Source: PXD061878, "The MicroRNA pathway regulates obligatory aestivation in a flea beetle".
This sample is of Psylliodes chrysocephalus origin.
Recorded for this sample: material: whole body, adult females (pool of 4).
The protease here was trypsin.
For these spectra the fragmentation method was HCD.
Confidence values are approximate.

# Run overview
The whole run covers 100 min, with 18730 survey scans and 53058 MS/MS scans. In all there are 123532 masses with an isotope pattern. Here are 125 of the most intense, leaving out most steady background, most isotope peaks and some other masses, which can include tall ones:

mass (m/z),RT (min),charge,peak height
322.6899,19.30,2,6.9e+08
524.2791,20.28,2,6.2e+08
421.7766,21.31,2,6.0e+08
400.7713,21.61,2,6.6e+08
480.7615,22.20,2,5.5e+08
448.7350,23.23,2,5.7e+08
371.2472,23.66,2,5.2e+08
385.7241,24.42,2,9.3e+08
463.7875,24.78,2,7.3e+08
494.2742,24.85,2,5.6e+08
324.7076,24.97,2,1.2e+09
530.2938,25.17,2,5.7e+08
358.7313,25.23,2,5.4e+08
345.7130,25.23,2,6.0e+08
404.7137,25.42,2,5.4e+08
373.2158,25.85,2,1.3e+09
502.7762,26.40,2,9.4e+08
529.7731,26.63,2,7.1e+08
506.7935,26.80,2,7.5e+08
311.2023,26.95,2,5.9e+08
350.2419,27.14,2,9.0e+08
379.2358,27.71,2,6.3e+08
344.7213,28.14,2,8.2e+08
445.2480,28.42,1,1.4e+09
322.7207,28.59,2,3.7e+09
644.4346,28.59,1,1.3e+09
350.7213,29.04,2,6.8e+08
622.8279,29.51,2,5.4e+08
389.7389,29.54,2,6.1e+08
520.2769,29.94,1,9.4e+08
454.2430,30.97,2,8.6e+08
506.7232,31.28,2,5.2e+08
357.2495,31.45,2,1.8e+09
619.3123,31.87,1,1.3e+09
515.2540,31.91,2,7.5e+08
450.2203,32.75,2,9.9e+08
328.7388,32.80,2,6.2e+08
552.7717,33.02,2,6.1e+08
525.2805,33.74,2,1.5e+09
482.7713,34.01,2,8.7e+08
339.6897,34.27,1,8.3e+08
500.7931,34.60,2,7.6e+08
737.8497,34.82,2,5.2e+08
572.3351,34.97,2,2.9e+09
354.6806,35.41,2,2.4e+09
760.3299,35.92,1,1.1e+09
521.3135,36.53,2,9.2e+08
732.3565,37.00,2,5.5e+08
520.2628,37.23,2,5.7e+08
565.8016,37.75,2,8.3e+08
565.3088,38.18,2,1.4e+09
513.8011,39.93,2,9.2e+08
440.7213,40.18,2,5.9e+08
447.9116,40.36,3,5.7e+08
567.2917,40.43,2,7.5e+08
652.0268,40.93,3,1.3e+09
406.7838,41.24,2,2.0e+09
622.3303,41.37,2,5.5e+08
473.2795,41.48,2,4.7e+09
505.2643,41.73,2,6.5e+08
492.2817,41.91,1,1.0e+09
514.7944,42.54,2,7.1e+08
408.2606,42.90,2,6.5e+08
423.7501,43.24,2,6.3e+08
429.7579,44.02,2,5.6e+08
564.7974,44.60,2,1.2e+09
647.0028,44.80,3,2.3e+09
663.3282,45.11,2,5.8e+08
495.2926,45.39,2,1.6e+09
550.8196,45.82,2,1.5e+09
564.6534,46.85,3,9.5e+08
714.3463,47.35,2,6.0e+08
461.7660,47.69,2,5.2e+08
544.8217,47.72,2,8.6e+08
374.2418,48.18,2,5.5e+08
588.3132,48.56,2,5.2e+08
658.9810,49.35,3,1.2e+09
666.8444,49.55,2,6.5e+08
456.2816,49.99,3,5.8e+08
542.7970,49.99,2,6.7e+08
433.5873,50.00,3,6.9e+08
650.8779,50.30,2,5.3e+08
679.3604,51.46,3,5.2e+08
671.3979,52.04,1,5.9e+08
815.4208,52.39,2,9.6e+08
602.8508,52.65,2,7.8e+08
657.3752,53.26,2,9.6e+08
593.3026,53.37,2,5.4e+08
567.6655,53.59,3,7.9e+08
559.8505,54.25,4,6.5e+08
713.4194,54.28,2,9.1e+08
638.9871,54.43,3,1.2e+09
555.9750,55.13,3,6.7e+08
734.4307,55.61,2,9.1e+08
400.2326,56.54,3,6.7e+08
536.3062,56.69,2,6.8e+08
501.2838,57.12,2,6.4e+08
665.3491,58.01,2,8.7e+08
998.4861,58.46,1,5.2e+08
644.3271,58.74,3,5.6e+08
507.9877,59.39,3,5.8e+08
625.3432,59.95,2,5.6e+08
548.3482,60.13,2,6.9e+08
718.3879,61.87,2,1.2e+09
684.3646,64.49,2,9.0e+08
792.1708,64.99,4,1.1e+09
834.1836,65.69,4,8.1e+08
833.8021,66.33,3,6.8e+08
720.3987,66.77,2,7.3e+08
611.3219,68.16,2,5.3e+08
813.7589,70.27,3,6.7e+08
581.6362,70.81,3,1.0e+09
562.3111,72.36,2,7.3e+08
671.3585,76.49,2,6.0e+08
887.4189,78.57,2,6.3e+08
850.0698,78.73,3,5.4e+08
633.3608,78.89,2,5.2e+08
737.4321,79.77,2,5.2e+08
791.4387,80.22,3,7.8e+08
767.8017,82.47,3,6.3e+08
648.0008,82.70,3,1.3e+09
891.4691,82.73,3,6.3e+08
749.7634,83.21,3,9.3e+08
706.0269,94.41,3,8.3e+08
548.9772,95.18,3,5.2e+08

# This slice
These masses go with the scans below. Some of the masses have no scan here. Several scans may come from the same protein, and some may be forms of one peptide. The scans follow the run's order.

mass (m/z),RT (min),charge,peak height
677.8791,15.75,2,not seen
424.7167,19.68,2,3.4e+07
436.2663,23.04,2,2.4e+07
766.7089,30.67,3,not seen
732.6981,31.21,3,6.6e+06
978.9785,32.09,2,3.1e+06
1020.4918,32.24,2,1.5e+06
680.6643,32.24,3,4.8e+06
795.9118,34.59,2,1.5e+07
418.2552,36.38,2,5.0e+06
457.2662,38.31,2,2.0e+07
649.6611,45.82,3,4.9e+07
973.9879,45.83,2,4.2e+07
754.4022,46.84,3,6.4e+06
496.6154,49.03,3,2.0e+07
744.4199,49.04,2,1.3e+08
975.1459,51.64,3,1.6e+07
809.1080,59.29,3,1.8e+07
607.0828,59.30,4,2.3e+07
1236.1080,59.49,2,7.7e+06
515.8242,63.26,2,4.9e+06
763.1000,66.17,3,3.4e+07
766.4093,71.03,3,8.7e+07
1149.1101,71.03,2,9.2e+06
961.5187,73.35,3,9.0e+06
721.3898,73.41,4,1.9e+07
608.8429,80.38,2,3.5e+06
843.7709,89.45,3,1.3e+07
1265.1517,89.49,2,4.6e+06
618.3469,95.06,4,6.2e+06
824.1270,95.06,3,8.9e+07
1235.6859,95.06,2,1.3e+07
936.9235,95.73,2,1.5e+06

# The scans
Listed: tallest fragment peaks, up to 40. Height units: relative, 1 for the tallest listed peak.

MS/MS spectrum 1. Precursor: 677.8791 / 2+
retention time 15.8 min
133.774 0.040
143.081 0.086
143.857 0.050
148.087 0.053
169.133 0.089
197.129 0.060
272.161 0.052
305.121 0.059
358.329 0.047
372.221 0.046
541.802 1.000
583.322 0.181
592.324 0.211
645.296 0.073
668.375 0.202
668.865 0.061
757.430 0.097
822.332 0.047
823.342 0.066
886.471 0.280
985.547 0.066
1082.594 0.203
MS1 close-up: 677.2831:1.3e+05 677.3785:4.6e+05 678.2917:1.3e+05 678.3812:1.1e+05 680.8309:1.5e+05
Candidate peptides:
1. LGTPVETQRPQK as its M+1 isotope: 0.99
From: Cysteine and histidine-rich domain-containing protein (PSYICH_LOCUS2764, A0A9P0CKL3)
Fragment matches:
- 372.221: y3 +PQK
- 757.430: y6 +TQR
- 886.471: y7 +E
- 985.547: y8 +V
- 1082.594: y9 +P
- 541.802: y9++
- 592.324: y10++ +T
- 272.161: b3 +LGT
- 583.322: y10-H2O++
- 668.375: parent-H2O++
- 668.865: parent-NH3++
- 169.133: PV-CO internal
- 197.129: PV internal

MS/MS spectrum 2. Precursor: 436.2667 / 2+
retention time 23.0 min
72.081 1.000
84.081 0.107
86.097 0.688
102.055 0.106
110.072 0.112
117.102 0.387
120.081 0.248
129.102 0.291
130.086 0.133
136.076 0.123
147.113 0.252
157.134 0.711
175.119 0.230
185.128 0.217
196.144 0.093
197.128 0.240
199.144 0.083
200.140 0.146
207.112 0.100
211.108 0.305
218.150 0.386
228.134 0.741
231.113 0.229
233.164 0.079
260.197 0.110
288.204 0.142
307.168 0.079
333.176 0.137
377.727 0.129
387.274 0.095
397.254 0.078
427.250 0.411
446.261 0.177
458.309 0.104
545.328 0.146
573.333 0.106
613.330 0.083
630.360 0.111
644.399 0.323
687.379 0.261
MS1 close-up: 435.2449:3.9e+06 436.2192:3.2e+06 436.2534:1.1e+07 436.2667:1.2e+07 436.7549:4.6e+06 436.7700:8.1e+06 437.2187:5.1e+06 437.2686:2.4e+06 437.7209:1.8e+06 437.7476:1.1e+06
Candidate peptides:
1. INVGLDLK: 0.75
From: 5'-3' exoribonuclease 1 (PSYICH_LOCUS9470, A0A9P0D265), if the peptide is right
Fragment matches:
- 147.113: y1 +K
- 260.197: y2 +L
- 545.328: y5 +GLD
- 644.399: y6 +V
- 228.134: b2 +IN
- 129.102: y1-H2O
- 130.086: y1-NH3
- 211.108: b2-NH3
- 200.140: a2
- 72.081: immonium V
- 84.081: immonium K-NH3
- 86.097: immonium L/I
Apparently also in the isolation window: ALNDAVIR, 2+, precursor 436.25. Ions: y1 175.119, b2 185.128, y2 288.204, y3 387.274, y4 458.309, y5 573.333, y6 687.379

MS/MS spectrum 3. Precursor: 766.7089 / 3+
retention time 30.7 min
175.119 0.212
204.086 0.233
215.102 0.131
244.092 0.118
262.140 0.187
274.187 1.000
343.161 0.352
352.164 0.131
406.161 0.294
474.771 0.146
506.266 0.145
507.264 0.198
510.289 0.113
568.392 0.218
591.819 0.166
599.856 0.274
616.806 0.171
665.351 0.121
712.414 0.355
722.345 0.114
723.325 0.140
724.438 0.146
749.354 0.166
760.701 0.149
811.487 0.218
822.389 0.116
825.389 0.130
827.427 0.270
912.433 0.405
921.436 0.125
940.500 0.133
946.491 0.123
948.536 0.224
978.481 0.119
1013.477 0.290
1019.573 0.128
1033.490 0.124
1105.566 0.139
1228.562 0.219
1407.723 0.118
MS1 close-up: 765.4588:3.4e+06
Candidate peptides:
1. VDQIKDQIENTTSEYEKEK as its M+1 isotope: 0.99
From: Heat shock protein 60 (PSYICH_LOCUS5793, A0A9P0CME0)
Fragment matches:
- 825.389: y6
- 912.433: y7 +S
- 1013.477: y8 +T
- 1228.562: y10 +NT
- 921.436: y15++
- 215.102: b2 +VD
- 343.161: b3 +Q
- 827.427: b7
- 940.500: b8 +I
- 1033.490: y17-NH3++
- 760.701: parent-NH3+++

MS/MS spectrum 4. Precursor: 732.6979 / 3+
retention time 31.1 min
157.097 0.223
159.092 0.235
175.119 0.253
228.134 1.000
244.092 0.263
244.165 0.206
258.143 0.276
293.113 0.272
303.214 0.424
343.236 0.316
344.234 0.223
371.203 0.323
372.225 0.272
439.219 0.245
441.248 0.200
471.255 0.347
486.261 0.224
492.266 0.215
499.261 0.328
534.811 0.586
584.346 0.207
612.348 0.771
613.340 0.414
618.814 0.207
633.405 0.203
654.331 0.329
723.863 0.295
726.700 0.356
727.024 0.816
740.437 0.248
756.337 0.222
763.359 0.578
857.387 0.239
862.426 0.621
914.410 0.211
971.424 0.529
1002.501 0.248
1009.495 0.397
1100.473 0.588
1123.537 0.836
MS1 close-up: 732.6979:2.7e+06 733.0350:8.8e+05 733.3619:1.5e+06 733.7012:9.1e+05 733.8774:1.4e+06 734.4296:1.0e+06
Candidate peptides:
1. RVDQIKDQIENTTSEYEK: 0.99
From: Heat shock protein 60 (PSYICH_LOCUS5793, A0A9P0CME0)
Fragment matches:
- 439.219: y3 +YEK
- 756.337: y6 +TSE
- 857.387: y7 +T
- 971.424: y8 +N
- 1100.473: y9 +E
- 371.203: b3 +RVD
- 499.261: b4 +Q
- 612.348: b5 +I
- 740.437: b6 +K
- 492.266: b8++ +DQ
- 613.340: b10++ +IE
- 258.143: y2-H2O
- 584.346: a5
- 726.700: parent-H2O+++
- 727.024: parent-NH3+++

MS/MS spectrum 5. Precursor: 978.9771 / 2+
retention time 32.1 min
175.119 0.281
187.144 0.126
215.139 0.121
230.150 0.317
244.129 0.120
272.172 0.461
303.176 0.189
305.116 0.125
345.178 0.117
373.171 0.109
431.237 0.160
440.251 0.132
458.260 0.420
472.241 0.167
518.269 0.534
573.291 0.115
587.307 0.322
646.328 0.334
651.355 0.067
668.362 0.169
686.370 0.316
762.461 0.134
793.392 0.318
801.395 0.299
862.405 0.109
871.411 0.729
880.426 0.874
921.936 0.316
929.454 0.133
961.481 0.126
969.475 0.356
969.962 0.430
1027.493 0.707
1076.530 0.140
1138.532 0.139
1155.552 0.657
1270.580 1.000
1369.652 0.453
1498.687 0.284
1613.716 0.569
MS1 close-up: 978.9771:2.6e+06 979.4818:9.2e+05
Candidate peptides: none found
Several fragments fit a peptide of similar m/z: LTKDEVDQFSFQSQQR, 2+, precursor 978.48. Ions: y1 175.119, b2 215.139, y2 303.176, y3 431.237, b4 458.260, y4 518.269, b5 587.307, y5 646.328, b6 686.370, y6 793.392, b7 801.395, y7 880.426, b8 929.454, y8 1027.493, b9 1076.530, y9 1155.552, y10 1270.580, y11 1369.652, y12 1498.687, y13 1613.716

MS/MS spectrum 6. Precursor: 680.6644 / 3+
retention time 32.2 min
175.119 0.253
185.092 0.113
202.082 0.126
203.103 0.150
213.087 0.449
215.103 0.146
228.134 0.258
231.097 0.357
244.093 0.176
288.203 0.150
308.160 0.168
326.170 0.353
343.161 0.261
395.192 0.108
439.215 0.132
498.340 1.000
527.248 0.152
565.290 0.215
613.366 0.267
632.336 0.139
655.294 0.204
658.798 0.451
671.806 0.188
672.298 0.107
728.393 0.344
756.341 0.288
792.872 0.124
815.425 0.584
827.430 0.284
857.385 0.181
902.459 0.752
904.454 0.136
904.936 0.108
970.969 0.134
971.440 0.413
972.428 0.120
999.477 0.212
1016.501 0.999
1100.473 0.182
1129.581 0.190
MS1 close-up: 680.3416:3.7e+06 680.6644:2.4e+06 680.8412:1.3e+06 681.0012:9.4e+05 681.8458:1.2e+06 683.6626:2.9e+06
Against scan 4, this peptide measures about 156.10 Da lighter. Shared peaks include that scan's y3, y6, y7, y8 and y9. Moved by the same mass: that scan's b3 to 215.103 (b2 here), b4 to 343.161 (b3 here).
Candidate peptides:
1. VDQIKDQIENTTSEYEK: 0.99
From: Heat shock protein 60 (PSYICH_LOCUS5793, A0A9P0CME0)
Fragment matches:
- 439.215: y3 +YEK
- 655.294: y5 +SE
- 756.341: y6 +T
- 857.385: y7 +T
- 971.440: y8 +N
- 1100.473: y9 +E
- 792.872: y13++
- 970.969: y16++ +DQI
- 215.103: b2 +VD
- 343.161: b3 +Q
- 827.430: b7
- 904.454: y15-H2O++
- 904.936: y15-NH3++
Apparently also in the isolation window: ETINSSDDPILR, 2+, precursor 680.34. Ions: y1 175.119, b2 231.097, y2 288.203, y4 498.340, y5 613.366, y6 728.393, y7 815.425, y8 902.459, y9 1016.501, y10 1129.581

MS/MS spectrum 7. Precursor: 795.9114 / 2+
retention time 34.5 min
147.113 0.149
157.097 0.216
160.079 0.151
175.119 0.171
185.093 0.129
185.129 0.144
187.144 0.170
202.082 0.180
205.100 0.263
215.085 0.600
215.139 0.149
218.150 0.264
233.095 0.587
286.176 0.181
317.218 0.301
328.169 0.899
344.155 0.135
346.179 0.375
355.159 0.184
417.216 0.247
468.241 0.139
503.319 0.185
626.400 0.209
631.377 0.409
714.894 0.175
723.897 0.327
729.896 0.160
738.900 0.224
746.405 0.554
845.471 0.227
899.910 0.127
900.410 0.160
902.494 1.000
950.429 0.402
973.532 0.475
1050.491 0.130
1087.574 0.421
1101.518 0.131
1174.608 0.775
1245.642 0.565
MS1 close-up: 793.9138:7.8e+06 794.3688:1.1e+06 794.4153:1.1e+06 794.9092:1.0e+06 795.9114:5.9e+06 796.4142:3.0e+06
Candidate peptides:
1. MTIASNAGVDGASVVAK: 0.99
From: Heat shock protein 60 (PSYICH_LOCUS5793, A0A9P0CME0)
Fragment matches:
- 147.113: y1 +K
- 218.150: y2 +A
- 317.218: y3 +V
- 503.319: y5 +SV
- 631.377: y7 +GA
- 746.405: y8 +D
- 845.471: y9 +V
- 902.494: y10 +G
- 973.532: y11 +A
- 1087.574: y12 +N
- 1174.608: y13 +S
- 1245.642: y14 +A
- 233.095: b2 +MT
- 346.179: b3 +I
- 417.216: b4 +A
- 215.085: b2-H2O
- 328.169: b3-H2O
- 205.100: a2
- 157.097: GV internal
- 185.129: IA internal
- 187.144: TI-CO internal
- 202.082: SN internal
- 215.139: TI internal
- 286.176: TIA internal
- 344.155: ASNA internal

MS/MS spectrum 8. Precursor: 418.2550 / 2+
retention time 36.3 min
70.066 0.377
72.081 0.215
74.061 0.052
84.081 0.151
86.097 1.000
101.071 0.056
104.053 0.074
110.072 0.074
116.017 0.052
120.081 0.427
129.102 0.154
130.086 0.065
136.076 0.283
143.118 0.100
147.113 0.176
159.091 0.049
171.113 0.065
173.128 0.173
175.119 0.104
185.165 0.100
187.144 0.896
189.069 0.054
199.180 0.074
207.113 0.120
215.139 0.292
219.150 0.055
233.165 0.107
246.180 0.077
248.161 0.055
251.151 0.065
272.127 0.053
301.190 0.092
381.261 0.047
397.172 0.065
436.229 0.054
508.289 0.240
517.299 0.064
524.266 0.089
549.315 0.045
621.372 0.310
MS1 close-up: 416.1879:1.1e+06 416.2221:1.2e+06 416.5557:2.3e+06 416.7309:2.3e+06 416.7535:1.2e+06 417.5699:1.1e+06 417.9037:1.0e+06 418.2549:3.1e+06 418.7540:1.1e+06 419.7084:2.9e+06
Candidate peptides:
1. TLIGYLR: 0.90
From: U6 snRNA-associated Sm-like protein LSm1 (LSM1, A0A9P0CPW1)
Fragment matches:
- 175.119: y1 +R
- 508.289: y4 +GYL
- 621.372: y5 +I
- 215.139: b2 +TL
- 74.061: a1
- 187.144: a2
- 143.118: IG-CO internal
- 171.113: IG internal
- 86.097: immonium L/I
- 136.076: immonium Y

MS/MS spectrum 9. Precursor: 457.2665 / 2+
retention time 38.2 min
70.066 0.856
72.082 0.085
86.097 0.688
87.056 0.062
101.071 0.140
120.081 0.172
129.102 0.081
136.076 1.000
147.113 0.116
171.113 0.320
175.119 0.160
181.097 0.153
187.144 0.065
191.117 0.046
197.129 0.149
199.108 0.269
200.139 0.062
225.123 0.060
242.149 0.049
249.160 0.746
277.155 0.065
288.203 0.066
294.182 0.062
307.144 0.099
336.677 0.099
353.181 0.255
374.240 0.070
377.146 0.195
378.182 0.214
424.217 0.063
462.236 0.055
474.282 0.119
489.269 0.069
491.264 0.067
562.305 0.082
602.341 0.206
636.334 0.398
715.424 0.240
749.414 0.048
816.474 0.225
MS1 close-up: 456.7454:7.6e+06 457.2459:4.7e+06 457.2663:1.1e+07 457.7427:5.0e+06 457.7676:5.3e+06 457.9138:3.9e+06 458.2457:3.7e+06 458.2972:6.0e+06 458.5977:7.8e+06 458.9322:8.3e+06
Candidate peptides: not identified

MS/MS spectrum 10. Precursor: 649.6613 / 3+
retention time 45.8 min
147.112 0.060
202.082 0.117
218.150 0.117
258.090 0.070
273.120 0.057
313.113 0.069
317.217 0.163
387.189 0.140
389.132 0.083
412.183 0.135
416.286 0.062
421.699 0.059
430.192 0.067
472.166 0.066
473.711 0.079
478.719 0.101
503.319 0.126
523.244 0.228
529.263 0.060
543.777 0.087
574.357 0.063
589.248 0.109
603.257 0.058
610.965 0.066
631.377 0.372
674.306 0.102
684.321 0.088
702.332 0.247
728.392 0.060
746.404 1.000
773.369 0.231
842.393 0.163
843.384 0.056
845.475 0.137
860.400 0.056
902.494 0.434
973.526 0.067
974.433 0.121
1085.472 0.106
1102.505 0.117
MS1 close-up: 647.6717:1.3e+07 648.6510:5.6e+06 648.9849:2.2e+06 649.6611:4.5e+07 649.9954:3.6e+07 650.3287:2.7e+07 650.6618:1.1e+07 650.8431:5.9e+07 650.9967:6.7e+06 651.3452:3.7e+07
Against scan 7, the neutral mass is about 356.15 Da heavier. The peaks in common include scan 7's y2, y3, y5, y7, y8, y9, y10 and y11. Moved by the same mass: that scan's b2 to 589.248 (b5 here), b3 to 702.332 (b6 here), b4 to 773.369 (b7 here).
Candidate peptides:
1. VPC[Carbamidomethyl]MTIASNAGVDGASVVAK: 0.98
From: Heat shock protein 60 (PSYICH_LOCUS5793, A0A9P0CME0)
Fragment matches:
- 147.112: y1 +K
- 218.150: y2 +A
- 317.217: y3 +V
- 416.286: y4 +V
- 503.319: y5 +S
- 574.357: y6 +A
- 631.377: y7 +G
- 746.404: y8 +D
- 845.475: y9 +V
- 902.494: y10 +G
- 973.526: y11 +A
- 589.248: b5
- 702.332: b6 +I
- 773.369: b7 +A
- 860.400: b8 +S
- 1102.505: b11 +NAG
- 728.392: y8-H2O
- 684.321: b6-H2O
- 842.393: b8-H2O
- 1085.472: b11-NH3
- 202.082: SN internal
- 258.090: PC[Carbamidomethyl] internal
- 273.120: ASN internal
- 389.132: PC[Carbamidomethyl]M internal

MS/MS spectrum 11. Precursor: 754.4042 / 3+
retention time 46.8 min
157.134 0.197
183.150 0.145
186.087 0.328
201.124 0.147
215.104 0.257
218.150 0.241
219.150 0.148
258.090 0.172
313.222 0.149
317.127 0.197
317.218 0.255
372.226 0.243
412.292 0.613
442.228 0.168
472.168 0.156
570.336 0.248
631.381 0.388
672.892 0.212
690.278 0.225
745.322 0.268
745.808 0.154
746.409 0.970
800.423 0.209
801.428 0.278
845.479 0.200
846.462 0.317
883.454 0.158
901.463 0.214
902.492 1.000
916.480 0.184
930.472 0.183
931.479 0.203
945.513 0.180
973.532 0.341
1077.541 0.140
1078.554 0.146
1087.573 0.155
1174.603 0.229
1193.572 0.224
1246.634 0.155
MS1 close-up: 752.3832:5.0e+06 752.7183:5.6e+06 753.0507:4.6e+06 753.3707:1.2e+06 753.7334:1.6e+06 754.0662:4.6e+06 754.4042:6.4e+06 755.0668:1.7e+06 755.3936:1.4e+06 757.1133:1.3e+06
Candidate peptides:
1. ALKVPC[Carbamidomethyl]MTIASNAGVDGASVVAK as its M+2 isotope: 0.99
From: Heat shock protein 60 (PSYICH_LOCUS5793, A0A9P0CME0)
Fragment matches:
- 218.150: y2 +AK
- 317.218: y3 +V
- 631.381: y7
- 746.409: y8 +D
- 845.479: y9 +V
- 902.492: y10 +G
- 973.532: y11 +A
- 1087.573: y12 +N
- 1174.603: y13 +S
- 313.222: b3 +ALK
- 412.292: b4 +V
- 800.423: b7 +PC[Carbamidomethyl]M
- 901.463: b8 +T
- 201.124: y2-NH3
- 883.454: b8-H2O
- 442.228: b8-H2O++
- 157.134: a2
- 186.087: NA internal
- 215.104: VD internal
- 258.090: PC[Carbamidomethyl] internal
- 801.428: b7 isotope

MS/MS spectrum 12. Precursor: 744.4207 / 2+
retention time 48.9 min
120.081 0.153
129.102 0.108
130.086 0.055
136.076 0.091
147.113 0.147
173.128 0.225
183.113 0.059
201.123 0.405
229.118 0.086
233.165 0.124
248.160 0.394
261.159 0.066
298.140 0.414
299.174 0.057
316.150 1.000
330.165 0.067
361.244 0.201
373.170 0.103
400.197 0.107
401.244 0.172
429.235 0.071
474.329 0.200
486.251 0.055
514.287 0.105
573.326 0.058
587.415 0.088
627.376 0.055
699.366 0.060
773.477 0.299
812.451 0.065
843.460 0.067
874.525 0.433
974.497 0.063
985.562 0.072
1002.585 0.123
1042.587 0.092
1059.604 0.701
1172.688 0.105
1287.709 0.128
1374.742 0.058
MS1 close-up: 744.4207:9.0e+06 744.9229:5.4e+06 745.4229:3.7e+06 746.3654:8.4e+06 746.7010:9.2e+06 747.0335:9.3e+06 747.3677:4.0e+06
Candidate peptides:
1. LSDLGQTGEILITK: 0.99
From: Heat shock protein 60 (PSYICH_LOCUS5793, A0A9P0CME0)
Fragment matches:
- 147.113: y1 +K
- 248.160: y2 +T
- 361.244: y3 +I
- 474.329: y4 +L
- 587.415: y5 +I
- 773.477: y7 +GE
- 874.525: y8 +T
- 1002.585: y9 +Q
- 1059.604: y10 +G
- 1172.688: y11 +L
- 1287.709: y12 +D
- 1374.742: y13 +S
- 201.123: b2 +LS
- 316.150: b3 +D
- 429.235: b4 +L
- 486.251: b5 +G
- 129.102: y1-H2O
- 130.086: y1-NH3
- 985.562: y9-NH3
- 1042.587: y10-NH3
- 183.113: b2-H2O
- 298.140: b3-H2O
- 173.128: a2
- 229.118: DL internal
- 373.170: SDLG internal
Apparently also in the isolation window: SIELAMGENSPVLK, 2+, precursor 744.39. Ions: b3 330.165, b5 514.287, y8 843.460, y9 974.497

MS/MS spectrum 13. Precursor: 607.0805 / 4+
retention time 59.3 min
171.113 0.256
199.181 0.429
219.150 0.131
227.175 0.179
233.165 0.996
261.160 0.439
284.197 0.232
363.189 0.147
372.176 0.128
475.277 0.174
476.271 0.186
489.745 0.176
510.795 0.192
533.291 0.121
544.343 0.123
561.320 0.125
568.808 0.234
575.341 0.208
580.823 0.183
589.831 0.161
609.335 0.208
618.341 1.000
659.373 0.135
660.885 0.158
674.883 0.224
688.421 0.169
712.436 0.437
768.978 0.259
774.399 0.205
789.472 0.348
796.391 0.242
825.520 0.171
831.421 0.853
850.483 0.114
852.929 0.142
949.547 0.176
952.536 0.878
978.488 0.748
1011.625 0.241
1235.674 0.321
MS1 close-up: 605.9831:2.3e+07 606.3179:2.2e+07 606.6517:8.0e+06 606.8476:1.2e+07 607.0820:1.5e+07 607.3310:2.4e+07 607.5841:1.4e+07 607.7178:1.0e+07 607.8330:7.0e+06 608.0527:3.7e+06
Candidate peptides:
1. KATLHDIAVATGGIVFGDDANIVK: 0.99
From: Heat shock protein 60 (PSYICH_LOCUS5793, A0A9P0CME0)
Fragment matches:
- 544.343: y5
- 659.373: y6 +D
- 774.399: y7 +D
- 831.421: y8 +G
- 978.488: y9 +F
- 489.745: y9++
- 850.483: b8
- 949.547: b9 +V
- 475.277: b9++
- 510.795: b10++ +A
- 561.320: b11++ +T
- 589.831: b12++ +G
- 1235.674: b13 +G
- 618.341: b13++
- 674.883: b14++ +I
- 580.823: b12-H2O++
- 609.335: b13-H2O++
- 171.113: AV internal
- 284.197: IAV internal

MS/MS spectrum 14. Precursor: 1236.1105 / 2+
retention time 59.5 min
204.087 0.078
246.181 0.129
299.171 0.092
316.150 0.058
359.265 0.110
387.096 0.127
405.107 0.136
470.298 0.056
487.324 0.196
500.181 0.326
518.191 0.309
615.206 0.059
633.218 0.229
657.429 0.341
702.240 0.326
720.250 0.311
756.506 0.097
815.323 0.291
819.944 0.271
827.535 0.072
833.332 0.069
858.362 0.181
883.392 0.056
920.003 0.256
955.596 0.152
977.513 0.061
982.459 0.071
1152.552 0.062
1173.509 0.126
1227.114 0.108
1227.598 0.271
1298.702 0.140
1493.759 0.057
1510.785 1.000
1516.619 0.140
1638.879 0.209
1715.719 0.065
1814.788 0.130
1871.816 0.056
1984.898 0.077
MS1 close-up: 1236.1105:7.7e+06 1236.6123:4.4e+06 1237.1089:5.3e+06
Candidate peptides:
1. C[Pyro-carbamidomethyl]SSSLDSIKPDNNDQAVGIQIVK: 0.70
From: Heat shock protein 60 (PSYICH_LOCUS5793, A0A9P0CME0), if the peptide is right
Fragment matches:
- 246.181: y2 +VK
- 359.265: y3 +I
- 487.324: y4 +Q
- 657.429: y6 +GI
- 827.535: y8 +AV
- 955.596: y9 +Q
- 1298.702: y12 +NND
- 1510.785: y14 +PD
- 1638.879: y15 +K
- 819.944: y15++
- 920.003: y17++ +SI
- 977.513: y18++ +D
- 405.107: b4
- 518.191: b5 +L
- 633.218: b6 +D
- 720.250: b7 +S
- 833.332: b8 +I
- 1173.509: b11 +KPD
- 1516.619: b14 +NND
- 1715.719: b16 +QA
- 858.362: b16++
- 1814.788: b17 +V
- 1871.816: b18 +G
- 1984.898: b19 +I
- 470.298: y4-NH3
- 1493.759: y14-NH3
- 387.096: b4-H2O
- 500.181: b5-H2O
- 615.206: b6-H2O
- 702.240: b7-H2O
- 815.323: b8-H2O
- 1227.598: parent-NH3++
- 299.171: QAV internal
- 316.150: SLD internal

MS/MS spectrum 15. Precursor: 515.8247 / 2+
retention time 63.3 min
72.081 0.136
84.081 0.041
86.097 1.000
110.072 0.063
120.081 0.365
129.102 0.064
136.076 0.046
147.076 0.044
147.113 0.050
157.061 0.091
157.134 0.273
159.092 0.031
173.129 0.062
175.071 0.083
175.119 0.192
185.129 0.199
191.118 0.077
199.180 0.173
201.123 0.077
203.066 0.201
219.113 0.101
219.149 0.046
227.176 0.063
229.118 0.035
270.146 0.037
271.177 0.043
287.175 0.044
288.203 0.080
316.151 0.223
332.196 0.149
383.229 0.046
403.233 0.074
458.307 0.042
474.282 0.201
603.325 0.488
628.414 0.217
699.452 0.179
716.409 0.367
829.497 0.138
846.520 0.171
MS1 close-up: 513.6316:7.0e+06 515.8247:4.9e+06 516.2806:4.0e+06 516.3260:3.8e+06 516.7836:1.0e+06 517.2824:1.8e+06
Candidate peptides:
1. ALFALGGIIR: 0.99
From: Nucleotide exchange factor Fes1 domain-containing protein (PSYICH_LOCUS277, A0A9P0G7A6)
Fragment matches:
- 175.119: y1 +R
- 288.203: y2 +I
- 458.307: y4 +GI
- 628.414: y6 +LG
- 699.452: y7 +A
- 846.520: y8 +F
- 185.129: b2 +AL
- 332.196: b3 +F
- 403.233: b4 +A
- 271.177: y2-NH3
- 829.497: y8-NH3
- 157.134: a2
- 191.118: FA-CO internal
- 199.180: II-CO internal
- 219.113: FA internal
- 227.176: II internal
- 86.097: immonium L/I
- 120.081: immonium F

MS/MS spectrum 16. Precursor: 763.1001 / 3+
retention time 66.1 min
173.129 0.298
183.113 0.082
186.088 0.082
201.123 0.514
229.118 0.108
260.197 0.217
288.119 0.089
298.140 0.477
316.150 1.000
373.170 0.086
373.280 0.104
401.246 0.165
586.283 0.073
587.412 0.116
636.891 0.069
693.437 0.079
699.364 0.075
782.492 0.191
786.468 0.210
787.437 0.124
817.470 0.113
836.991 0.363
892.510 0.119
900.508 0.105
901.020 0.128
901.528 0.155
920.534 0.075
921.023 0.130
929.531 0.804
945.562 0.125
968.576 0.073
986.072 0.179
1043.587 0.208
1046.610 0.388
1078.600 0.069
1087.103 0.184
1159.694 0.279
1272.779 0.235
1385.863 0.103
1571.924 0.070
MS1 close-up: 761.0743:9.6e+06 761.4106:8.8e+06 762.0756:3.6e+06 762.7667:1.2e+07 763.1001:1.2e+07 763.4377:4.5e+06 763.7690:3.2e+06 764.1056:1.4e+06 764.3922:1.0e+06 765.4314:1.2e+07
Candidate peptides:
1. LSDLGQTGEILITKDDTLLLK as its M+1 isotope: 0.99
From: Heat shock protein 60 (PSYICH_LOCUS5793, A0A9P0CME0)
Fragment matches:
- 260.197: y2 +LK
- 373.280: y3 +L
- 587.412: y5 +TL
- 817.470: y7 +DD
- 945.562: y8 +K
- 1046.610: y9 +T
- 1159.694: y10 +I
- 1272.779: y11 +L
- 636.891: y11++
- 1385.863: y12 +I
- 693.437: y12++
- 1571.924: y14 +GE
- 786.468: y14++
- 836.991: y15++ +T
- 901.020: y16++ +Q
- 929.531: y17++ +G
- 986.072: y18++ +L
- 1043.587: y19++ +D
- 1087.103: y20++ +S
- 201.123: b2 +LS
- 316.150: b3 +D
- 892.510: y16-NH3++
- 920.534: y17-H2O++
- 921.023: y17-NH3++
- 183.113: b2-H2O
- 298.140: b3-H2O
- 173.129: a2
- 186.088: GQ internal
- 229.118: DL internal
- 288.119: TGE internal
- 373.170: SDLG internal
- 901.528: y16++ isotope

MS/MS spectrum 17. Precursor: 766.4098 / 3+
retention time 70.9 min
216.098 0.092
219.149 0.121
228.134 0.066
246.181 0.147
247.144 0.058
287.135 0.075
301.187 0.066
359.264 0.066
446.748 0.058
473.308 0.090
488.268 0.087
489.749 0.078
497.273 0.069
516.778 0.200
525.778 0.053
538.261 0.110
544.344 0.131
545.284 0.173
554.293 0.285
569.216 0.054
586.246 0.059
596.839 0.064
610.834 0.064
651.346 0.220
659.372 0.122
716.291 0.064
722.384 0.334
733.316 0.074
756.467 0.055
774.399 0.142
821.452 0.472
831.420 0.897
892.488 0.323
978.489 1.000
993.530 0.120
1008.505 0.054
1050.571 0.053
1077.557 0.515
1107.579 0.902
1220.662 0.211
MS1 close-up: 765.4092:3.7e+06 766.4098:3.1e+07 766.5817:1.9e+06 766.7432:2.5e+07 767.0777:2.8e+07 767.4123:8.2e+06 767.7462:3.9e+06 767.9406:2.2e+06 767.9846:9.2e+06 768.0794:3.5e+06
Relative to scan 13, the neutral mass is about 128.09 Da lighter. Shared peaks include that scan's y5, y6, y7, y8, y9 and y9++. Shifted by that mass, divided by the ion's charge: scan 13's b8 to 722.384 (b7 here), b9 to 821.452 (b8 here), b10++ to 446.748 (b9++ here), b11++ to 497.273 (b10++ here), b12++ to 525.778 (b11++ here).
Candidate peptides:
1. ATLHDIAVATGGIVFGDDANIVK: 0.99
From: Heat shock protein 60 (PSYICH_LOCUS5793, A0A9P0CME0)
Fragment matches:
- 246.181: y2 +VK
- 359.264: y3 +I
- 473.308: y4 +N
- 544.344: y5 +A
- 659.372: y6 +D
- 774.399: y7 +D
- 831.420: y8 +G
- 978.489: y9 +F
- 489.749: y9++
- 1077.557: y10 +V
- 538.261: b5
- 651.346: b6 +I
- 722.384: b7 +A
- 821.452: b8 +V
- 892.488: b9 +A
- 446.748: b9++
- 993.530: b10 +T
- 497.273: b10++
- 525.778: b11++ +G
- 1107.579: b12 +G
- 554.293: b12++
- 1220.662: b13 +I
- 610.834: b13++
- 488.268: b10-H2O++
- 516.778: b11-H2O++
- 545.284: b12-H2O++
- 216.098: TGG internal
- 219.149: VF-CO internal
- 228.134: NI internal
- 247.144: VF internal
- 287.135: ATGG internal

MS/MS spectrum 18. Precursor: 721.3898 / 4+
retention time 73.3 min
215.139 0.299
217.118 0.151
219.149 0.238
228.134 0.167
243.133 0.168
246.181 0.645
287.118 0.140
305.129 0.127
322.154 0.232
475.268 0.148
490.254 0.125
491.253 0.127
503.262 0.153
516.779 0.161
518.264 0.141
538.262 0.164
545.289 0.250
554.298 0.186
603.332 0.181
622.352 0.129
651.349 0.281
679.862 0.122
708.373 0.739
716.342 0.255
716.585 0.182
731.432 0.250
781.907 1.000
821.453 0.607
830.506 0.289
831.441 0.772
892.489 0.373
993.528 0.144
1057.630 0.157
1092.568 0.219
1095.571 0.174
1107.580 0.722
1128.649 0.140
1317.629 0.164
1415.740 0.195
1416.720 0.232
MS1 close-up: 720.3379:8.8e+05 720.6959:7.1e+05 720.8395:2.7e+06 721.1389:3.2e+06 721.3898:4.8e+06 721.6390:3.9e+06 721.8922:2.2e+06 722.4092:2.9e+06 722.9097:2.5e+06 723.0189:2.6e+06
Candidate peptides:
1. ATLHDIAVATGGIVFGDDANIVKLEDVK as its M+1 isotope: 0.99
From: Heat shock protein 60 (PSYICH_LOCUS5793, A0A9P0CME0)
Fragment matches:
- 246.181: y2 +VK
- 490.254: y4 +ED
- 603.332: y5 +L
- 731.432: y6 +K
- 830.506: y7 +V
- 1057.630: y9 +NI
- 1128.649: y10 +A
- 622.352: y11++ +D
- 679.862: y12++ +D
- 1415.740: y13 +G
- 708.373: y13++
- 781.907: y14++ +F
- 831.441: y15++ +V
- 538.262: b5
- 651.349: b6 +I
- 821.453: b8 +AV
- 892.489: b9 +A
- 993.528: b10 +T
- 1107.580: b12 +GG
- 554.298: b12++
- 516.779: b11-H2O++
- 545.289: b12-H2O++
- 215.139: TL internal
- 228.134: NI internal
- 243.133: LE internal

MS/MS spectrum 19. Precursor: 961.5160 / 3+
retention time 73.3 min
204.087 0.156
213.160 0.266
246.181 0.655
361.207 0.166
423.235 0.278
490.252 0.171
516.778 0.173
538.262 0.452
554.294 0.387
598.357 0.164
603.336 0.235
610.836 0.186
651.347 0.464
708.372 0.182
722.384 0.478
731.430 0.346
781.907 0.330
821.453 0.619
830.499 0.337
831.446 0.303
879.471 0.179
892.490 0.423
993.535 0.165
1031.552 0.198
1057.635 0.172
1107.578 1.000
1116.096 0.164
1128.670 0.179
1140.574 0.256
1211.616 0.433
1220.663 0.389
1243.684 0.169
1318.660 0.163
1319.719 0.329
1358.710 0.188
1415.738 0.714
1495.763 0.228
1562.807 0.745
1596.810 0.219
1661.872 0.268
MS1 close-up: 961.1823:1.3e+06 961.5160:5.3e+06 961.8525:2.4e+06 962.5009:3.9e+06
Candidate peptides:
1. ATLHDIAVATGGIVFGDDANIVKLEDVK as its M+1 isotope: 0.99
From: Heat shock protein 60 (PSYICH_LOCUS5793, A0A9P0CME0)
Fragment matches:
- 246.181: y2 +VK
- 361.207: y3 +D
- 490.252: y4 +E
- 603.336: y5 +L
- 731.430: y6 +K
- 830.499: y7 +V
- 1057.635: y9 +NI
- 1128.670: y10 +A
- 1243.684: y11 +D
- 1358.710: y12 +D
- 1415.738: y13 +G
- 708.372: y13++
- 1562.807: y14 +F
- 781.907: y14++
- 1661.872: y15 +V
- 831.446: y15++
- 1116.096: y22++
- 423.235: b4
- 538.262: b5 +D
- 651.347: b6 +I
- 722.384: b7 +A
- 821.453: b8 +V
- 892.490: b9 +A
- 993.535: b10 +T
- 1107.578: b12 +GG
- 554.294: b12++
- 1220.663: b13 +I
- 610.836: b13++
- 879.471: y16-NH3++
- 516.778: b11-H2O++
- 213.160: IV internal

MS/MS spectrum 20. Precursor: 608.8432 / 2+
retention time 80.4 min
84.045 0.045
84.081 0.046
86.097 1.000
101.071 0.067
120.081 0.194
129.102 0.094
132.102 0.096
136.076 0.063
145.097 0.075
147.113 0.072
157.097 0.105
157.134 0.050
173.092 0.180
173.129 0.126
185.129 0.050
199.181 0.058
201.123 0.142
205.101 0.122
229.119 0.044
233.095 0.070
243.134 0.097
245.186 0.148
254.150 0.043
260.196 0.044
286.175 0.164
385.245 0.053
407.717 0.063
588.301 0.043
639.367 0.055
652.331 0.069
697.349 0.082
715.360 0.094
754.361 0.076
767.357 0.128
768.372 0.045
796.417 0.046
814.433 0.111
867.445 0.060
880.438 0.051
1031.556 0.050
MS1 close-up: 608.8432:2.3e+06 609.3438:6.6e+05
Candidate peptides:
1. TALVDASGVASLL: 0.99
From: Heat shock protein 60 (PSYICH_LOCUS5793, A0A9P0CME0)
Fragment matches:
- 132.102: y1 +L
- 245.186: y2 +L
- 173.092: b2 +TA
- 286.175: b3 +L
- 385.245: b4 +V
- 715.360: b8
- 814.433: b9 +V
- 697.349: b8-H2O
- 796.417: b9-H2O
- 145.097: a2
- 129.102: GV-CO internal
- 157.097: GV internal
- 157.134: AL-CO internal
- 173.129: SL-CO internal
- 185.129: AL internal
- 201.123: SL internal
- 86.097: immonium L/I

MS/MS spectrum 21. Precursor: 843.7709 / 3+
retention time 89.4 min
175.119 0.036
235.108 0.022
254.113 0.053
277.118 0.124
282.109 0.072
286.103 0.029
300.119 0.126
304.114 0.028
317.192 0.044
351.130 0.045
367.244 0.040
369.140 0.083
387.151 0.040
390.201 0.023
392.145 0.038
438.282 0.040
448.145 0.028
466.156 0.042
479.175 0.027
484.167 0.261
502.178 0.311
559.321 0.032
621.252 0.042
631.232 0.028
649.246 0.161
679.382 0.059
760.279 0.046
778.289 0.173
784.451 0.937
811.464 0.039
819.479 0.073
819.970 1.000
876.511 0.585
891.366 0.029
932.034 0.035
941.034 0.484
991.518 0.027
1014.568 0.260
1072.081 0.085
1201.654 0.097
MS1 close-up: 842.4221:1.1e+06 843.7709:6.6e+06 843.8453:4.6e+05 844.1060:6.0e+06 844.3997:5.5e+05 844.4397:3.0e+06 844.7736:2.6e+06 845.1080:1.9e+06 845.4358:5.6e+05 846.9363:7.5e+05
Candidate peptides:
1. [Gln->pyro-Glu]-QSTSDFEIAPLRPLGDFILEAAR: 0.99
From: PRA1 family protein (PSYICH_LOCUS12599, A0A9P0D4Q0)
Fragment matches:
- 175.119: y1 +R
- 317.192: y3 +AA
- 559.321: y5 +LE
- 819.479: y7 +FI
- 991.518: y9 +GD
- 1201.654: y11 +PL
- 679.382: y12++ +R
- 784.451: y14++ +PL
- 819.970: y15++ +A
- 876.511: y16++ +I
- 941.034: y17++ +E
- 1014.568: y18++ +F
- 1072.081: y19++ +D
- 300.119: b3 +[Gln->pyro-Glu]-QST
- 387.151: b4 +S
- 502.178: b5 +D
- 649.246: b6 +F
- 778.289: b7 +E
- 891.366: b8 +I
- 811.464: y15-NH3++
- 932.034: y17-H2O++
- 282.109: b3-H2O
- 369.140: b4-H2O
- 484.167: b5-H2O
- 631.232: b6-H2O
- 760.279: b7-H2O
- 621.252: a6
- 277.118: FE internal
- 286.103: TSD-H2O internal
- 304.114: TSD internal
- 367.244: PLR internal
- 390.201: FEI internal
- 392.145: DFE internal
- 438.282: APLR internal
- 479.175: SDFE internal

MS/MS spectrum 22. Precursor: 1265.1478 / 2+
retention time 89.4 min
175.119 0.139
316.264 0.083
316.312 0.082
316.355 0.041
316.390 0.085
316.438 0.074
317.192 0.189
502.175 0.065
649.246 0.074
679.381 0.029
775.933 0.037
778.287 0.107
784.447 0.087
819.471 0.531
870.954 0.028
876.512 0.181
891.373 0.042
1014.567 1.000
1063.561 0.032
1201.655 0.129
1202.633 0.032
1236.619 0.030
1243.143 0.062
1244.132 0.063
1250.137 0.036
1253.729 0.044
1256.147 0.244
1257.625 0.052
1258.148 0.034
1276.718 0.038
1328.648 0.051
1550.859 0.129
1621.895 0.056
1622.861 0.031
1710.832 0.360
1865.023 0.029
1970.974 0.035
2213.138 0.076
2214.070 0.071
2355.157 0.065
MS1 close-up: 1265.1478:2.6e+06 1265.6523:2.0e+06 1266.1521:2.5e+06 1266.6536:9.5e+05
Same neutral mass as scan 21, at another charge and at about the same time. Recurring here: scan 21's y1, y3, y7, y11, y12++, y14++, y16++ and y18++.
Candidate peptides:
1. [Gln->pyro-Glu]-QSTSDFEIAPLRPLGDFILEAAR: 0.99
From: PRA1 family protein (PSYICH_LOCUS12599, A0A9P0D4Q0)
Fragment matches:
- 175.119: y1 +R
- 317.192: y3 +AA
- 819.471: y7
- 1201.655: y11
- 679.381: y12++ +R
- 784.447: y14++ +PL
- 876.512: y16++ +IA
- 1014.567: y18++ +FE
- 502.175: b5
- 649.246: b6 +F
- 778.287: b7 +E
- 891.373: b8 +I
- 1328.648: b12
- 1710.832: b16
- 1970.974: b18 +FI
- 2355.157: b22
- 1550.859: y14-NH3
- 775.933: y14-NH3++
- 1621.895: y15-NH3
- 1063.561: y19-NH3++
- 1256.147: parent-H2O++

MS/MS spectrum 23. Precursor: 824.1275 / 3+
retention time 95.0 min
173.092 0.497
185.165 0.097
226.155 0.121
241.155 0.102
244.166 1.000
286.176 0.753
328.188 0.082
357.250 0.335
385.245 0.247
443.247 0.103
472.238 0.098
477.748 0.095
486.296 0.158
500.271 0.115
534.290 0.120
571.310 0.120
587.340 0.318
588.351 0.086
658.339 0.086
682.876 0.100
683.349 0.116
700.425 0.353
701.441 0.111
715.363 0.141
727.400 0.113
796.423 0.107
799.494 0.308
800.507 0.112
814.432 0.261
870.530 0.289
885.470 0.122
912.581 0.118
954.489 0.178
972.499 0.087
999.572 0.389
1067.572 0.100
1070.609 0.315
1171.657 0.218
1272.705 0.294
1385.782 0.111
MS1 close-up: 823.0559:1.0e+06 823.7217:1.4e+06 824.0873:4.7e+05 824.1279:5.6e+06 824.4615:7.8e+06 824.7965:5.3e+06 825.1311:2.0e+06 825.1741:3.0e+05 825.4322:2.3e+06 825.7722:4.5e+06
Relative to scan 20, this peptide measures about 1253.69 Da heavier. The peaks in common include that scan's b2, b3, b4, b8 and b9. Shifted by that mass: that scan's y1 to 1385.782 (y13 here).
Candidate peptides:
1. TALVDASGVASLLTTAEAVITEIPK: 0.99
From: Heat shock protein 60 (PSYICH_LOCUS5793, A0A9P0CME0)
Fragment matches:
- 244.166: y2 +PK
- 357.250: y3 +I
- 486.296: y4 +E
- 587.340: y5 +T
- 700.425: y6 +I
- 799.494: y7 +V
- 870.530: y8 +A
- 999.572: y9 +E
- 1070.609: y10 +A
- 1171.657: y11 +T
- 1272.705: y12 +T
- 1385.782: y13 +L
- 173.092: b2 +TA
- 286.176: b3 +L
- 385.245: b4 +V
- 500.271: b5 +D
- 571.310: b6 +A
- 658.339: b7 +S
- 715.363: b8 +G
- 814.432: b9 +V
- 885.470: b10 +A
- 972.499: b11 +S
- 226.155: y2-H2O
- 796.423: b9-H2O
- 954.489: b11-H2O
- 1067.572: b12-H2O
- 328.188: LVD internal
- 443.247: VITE internal

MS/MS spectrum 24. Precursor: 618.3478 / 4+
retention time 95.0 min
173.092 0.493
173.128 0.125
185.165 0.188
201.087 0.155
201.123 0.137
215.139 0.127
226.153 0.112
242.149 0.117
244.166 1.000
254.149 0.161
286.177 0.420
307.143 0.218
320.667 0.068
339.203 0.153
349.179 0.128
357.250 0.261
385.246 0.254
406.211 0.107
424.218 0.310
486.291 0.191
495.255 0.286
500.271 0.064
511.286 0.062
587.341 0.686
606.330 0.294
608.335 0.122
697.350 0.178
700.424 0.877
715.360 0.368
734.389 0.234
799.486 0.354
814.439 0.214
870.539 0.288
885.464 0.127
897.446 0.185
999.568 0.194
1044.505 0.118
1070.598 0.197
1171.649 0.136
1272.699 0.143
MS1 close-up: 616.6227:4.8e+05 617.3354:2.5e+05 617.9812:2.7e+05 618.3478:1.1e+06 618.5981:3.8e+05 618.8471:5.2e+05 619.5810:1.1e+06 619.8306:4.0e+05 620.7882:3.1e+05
Same neutral mass as scan 23, in a different charge state and at about the same time. The peaks in common include scan 23's y5, y6, y7, y8, y9, y10, y11 and y12.
Candidate peptides:
1. TALVDASGVASLLTTAEAVITEIPK: 0.99
From: Heat shock protein 60 (PSYICH_LOCUS5793, A0A9P0CME0)
Fragment matches:
- 244.166: y2 +PK
- 357.250: y3 +I
- 486.291: y4 +E
- 587.341: y5 +T
- 700.424: y6 +I
- 799.486: y7 +V
- 870.539: y8 +A
- 999.568: y9 +E
- 1070.598: y10 +A
- 1171.649: y11 +T
- 1272.699: y12 +T
- 173.092: b2 +TA
- 286.177: b3 +L
- 385.246: b4 +V
- 500.271: b5 +D
- 715.360: b8 +ASG
- 814.439: b9 +V
- 885.464: b10 +A
- 226.153: y2-H2O
- 697.350: b8-H2O
- 173.128: SL-CO internal
- 201.087: AE internal
- 201.123: SL internal
- 215.139: LT internal

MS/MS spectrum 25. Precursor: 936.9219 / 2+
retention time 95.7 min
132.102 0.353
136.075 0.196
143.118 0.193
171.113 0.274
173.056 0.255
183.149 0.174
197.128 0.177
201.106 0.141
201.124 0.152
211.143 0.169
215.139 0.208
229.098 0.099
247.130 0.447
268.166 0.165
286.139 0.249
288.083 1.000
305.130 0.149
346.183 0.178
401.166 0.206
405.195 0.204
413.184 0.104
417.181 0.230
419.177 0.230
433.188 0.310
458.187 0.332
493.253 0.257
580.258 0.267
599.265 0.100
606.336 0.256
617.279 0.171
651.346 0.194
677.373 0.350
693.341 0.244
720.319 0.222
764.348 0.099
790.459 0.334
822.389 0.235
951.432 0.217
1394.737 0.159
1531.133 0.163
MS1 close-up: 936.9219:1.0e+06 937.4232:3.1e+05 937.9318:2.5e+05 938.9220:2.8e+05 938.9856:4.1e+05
Candidate peptides:
1. TTPMGFFLEEMGLDGDL: 0.90
From: PRA1 family protein (PSYICH_LOCUS12599, A0A9P0D4Q0)
Fragment matches:
- 132.102: y1 +L
- 247.130: y2 +D
- 419.177: y4 +DG
- 720.319: y7 +MGL
- 286.139: y3-H2O
- 401.166: y4-H2O
- 413.184: b4-H2O
- 617.279: b6-H2O
- 764.348: b7-H2O
- 288.083: DGD internal
- 417.181: MGLD internal
- 433.188: PMGF internal
- 580.258: PMGFF internal
- 693.341: PMGFFL internal

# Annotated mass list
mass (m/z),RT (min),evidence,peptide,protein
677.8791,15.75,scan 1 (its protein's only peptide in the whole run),LGTPVETQRPQK as its M+1 isotope,Cysteine and histidine-rich domain-containing protein (A0A9P0CKL3) (rests on one peptide)
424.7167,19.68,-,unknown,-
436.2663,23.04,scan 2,INVGLDLK (uncertain),"5'-3' exoribonuclease 1 (A0A9P0D265), if the peptide is right"
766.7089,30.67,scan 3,VDQIKDQIENTTSEYEKEK as its M+1 isotope,Heat shock protein 60 (A0A9P0CME0)
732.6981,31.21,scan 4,RVDQIKDQIENTTSEYEK,Heat shock protein 60 (A0A9P0CME0)
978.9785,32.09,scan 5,unknown,-
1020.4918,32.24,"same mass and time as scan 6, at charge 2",VDQIKDQIENTTSEYEK,Heat shock protein 60 (A0A9P0CME0)
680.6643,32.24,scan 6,VDQIKDQIENTTSEYEK,Heat shock protein 60 (A0A9P0CME0)
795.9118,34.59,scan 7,MTIASNAGVDGASVVAK,Heat shock protein 60 (A0A9P0CME0)
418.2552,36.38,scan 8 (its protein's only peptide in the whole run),TLIGYLR,LSM1 (rests on one peptide)
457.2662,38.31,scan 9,unknown,-
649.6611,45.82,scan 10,VPC[Carbamidomethyl]MTIASNAGVDGASVVAK,Heat shock protein 60 (A0A9P0CME0)
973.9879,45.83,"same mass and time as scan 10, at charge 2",VPC[Carbamidomethyl]MTIASNAGVDGASVVAK,Heat shock protein 60 (A0A9P0CME0)
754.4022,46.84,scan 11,ALKVPC[Carbamidomethyl]MTIASNAGVDGASVVAK as its M+2 isotope,Heat shock protein 60 (A0A9P0CME0)
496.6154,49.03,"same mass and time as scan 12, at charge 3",LSDLGQTGEILITK,Heat shock protein 60 (A0A9P0CME0)
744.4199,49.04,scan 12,LSDLGQTGEILITK,Heat shock protein 60 (A0A9P0CME0)
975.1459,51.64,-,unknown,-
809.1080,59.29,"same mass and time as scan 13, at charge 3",KATLHDIAVATGGIVFGDDANIVK,Heat shock protein 60 (A0A9P0CME0)
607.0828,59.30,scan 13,KATLHDIAVATGGIVFGDDANIVK,Heat shock protein 60 (A0A9P0CME0)
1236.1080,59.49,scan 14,C[Pyro-carbamidomethyl]SSSLDSIKPDNNDQAVGIQIVK (uncertain),"Heat shock protein 60 (A0A9P0CME0), if the peptide is right"
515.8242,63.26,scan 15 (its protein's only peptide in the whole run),ALFALGGIIR,Nucleotide exchange factor Fes1 domain-containing protein (A0A9P0G7A6) (rests on one peptide)
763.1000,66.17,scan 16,LSDLGQTGEILITKDDTLLLK as its M+1 isotope,Heat shock protein 60 (A0A9P0CME0)
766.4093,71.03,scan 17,ATLHDIAVATGGIVFGDDANIVK,Heat shock protein 60 (A0A9P0CME0)
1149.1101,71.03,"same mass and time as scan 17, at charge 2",ATLHDIAVATGGIVFGDDANIVK,Heat shock protein 60 (A0A9P0CME0)
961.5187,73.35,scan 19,ATLHDIAVATGGIVFGDDANIVKLEDVK as its M+1 isotope,Heat shock protein 60 (A0A9P0CME0)
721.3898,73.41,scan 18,ATLHDIAVATGGIVFGDDANIVKLEDVK as its M+1 isotope,Heat shock protein 60 (A0A9P0CME0)
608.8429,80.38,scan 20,TALVDASGVASLL,Heat shock protein 60 (A0A9P0CME0)
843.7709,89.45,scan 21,[Gln->pyro-Glu]-QSTSDFEIAPLRPLGDFILEAAR,PRA1 family protein (A0A9P0D4Q0)
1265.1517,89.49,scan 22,[Gln->pyro-Glu]-QSTSDFEIAPLRPLGDFILEAAR,PRA1 family protein (A0A9P0D4Q0)
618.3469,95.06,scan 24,TALVDASGVASLLTTAEAVITEIPK,Heat shock protein 60 (A0A9P0CME0)
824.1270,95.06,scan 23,TALVDASGVASLLTTAEAVITEIPK,Heat shock protein 60 (A0A9P0CME0)
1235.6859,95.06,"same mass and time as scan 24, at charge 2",TALVDASGVASLLTTAEAVITEIPK,Heat shock protein 60 (A0A9P0CME0)
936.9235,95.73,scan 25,TTPMGFFLEEMGLDGDL,PRA1 family protein (A0A9P0D4Q0)

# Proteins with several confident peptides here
- Scans 3, 4, 6, 7, 10, 11, 12, 13, 16, 17, 18, 19, 20, 23 and 24: 13 peptides of Heat shock protein 60 (PSYICH_LOCUS5793, A0A9P0CME0). These scans cover residues 310-359, 370-389, 471-493 and 527-551 of its 573 residues. Scan 14 may belong here too.
- Scans 21, 22 and 25: 2 peptides of PRA1 family protein (PSYICH_LOCUS12599, A0A9P0D4Q0). These scans cover residues 5-27 and 166-182 of its 183 residues.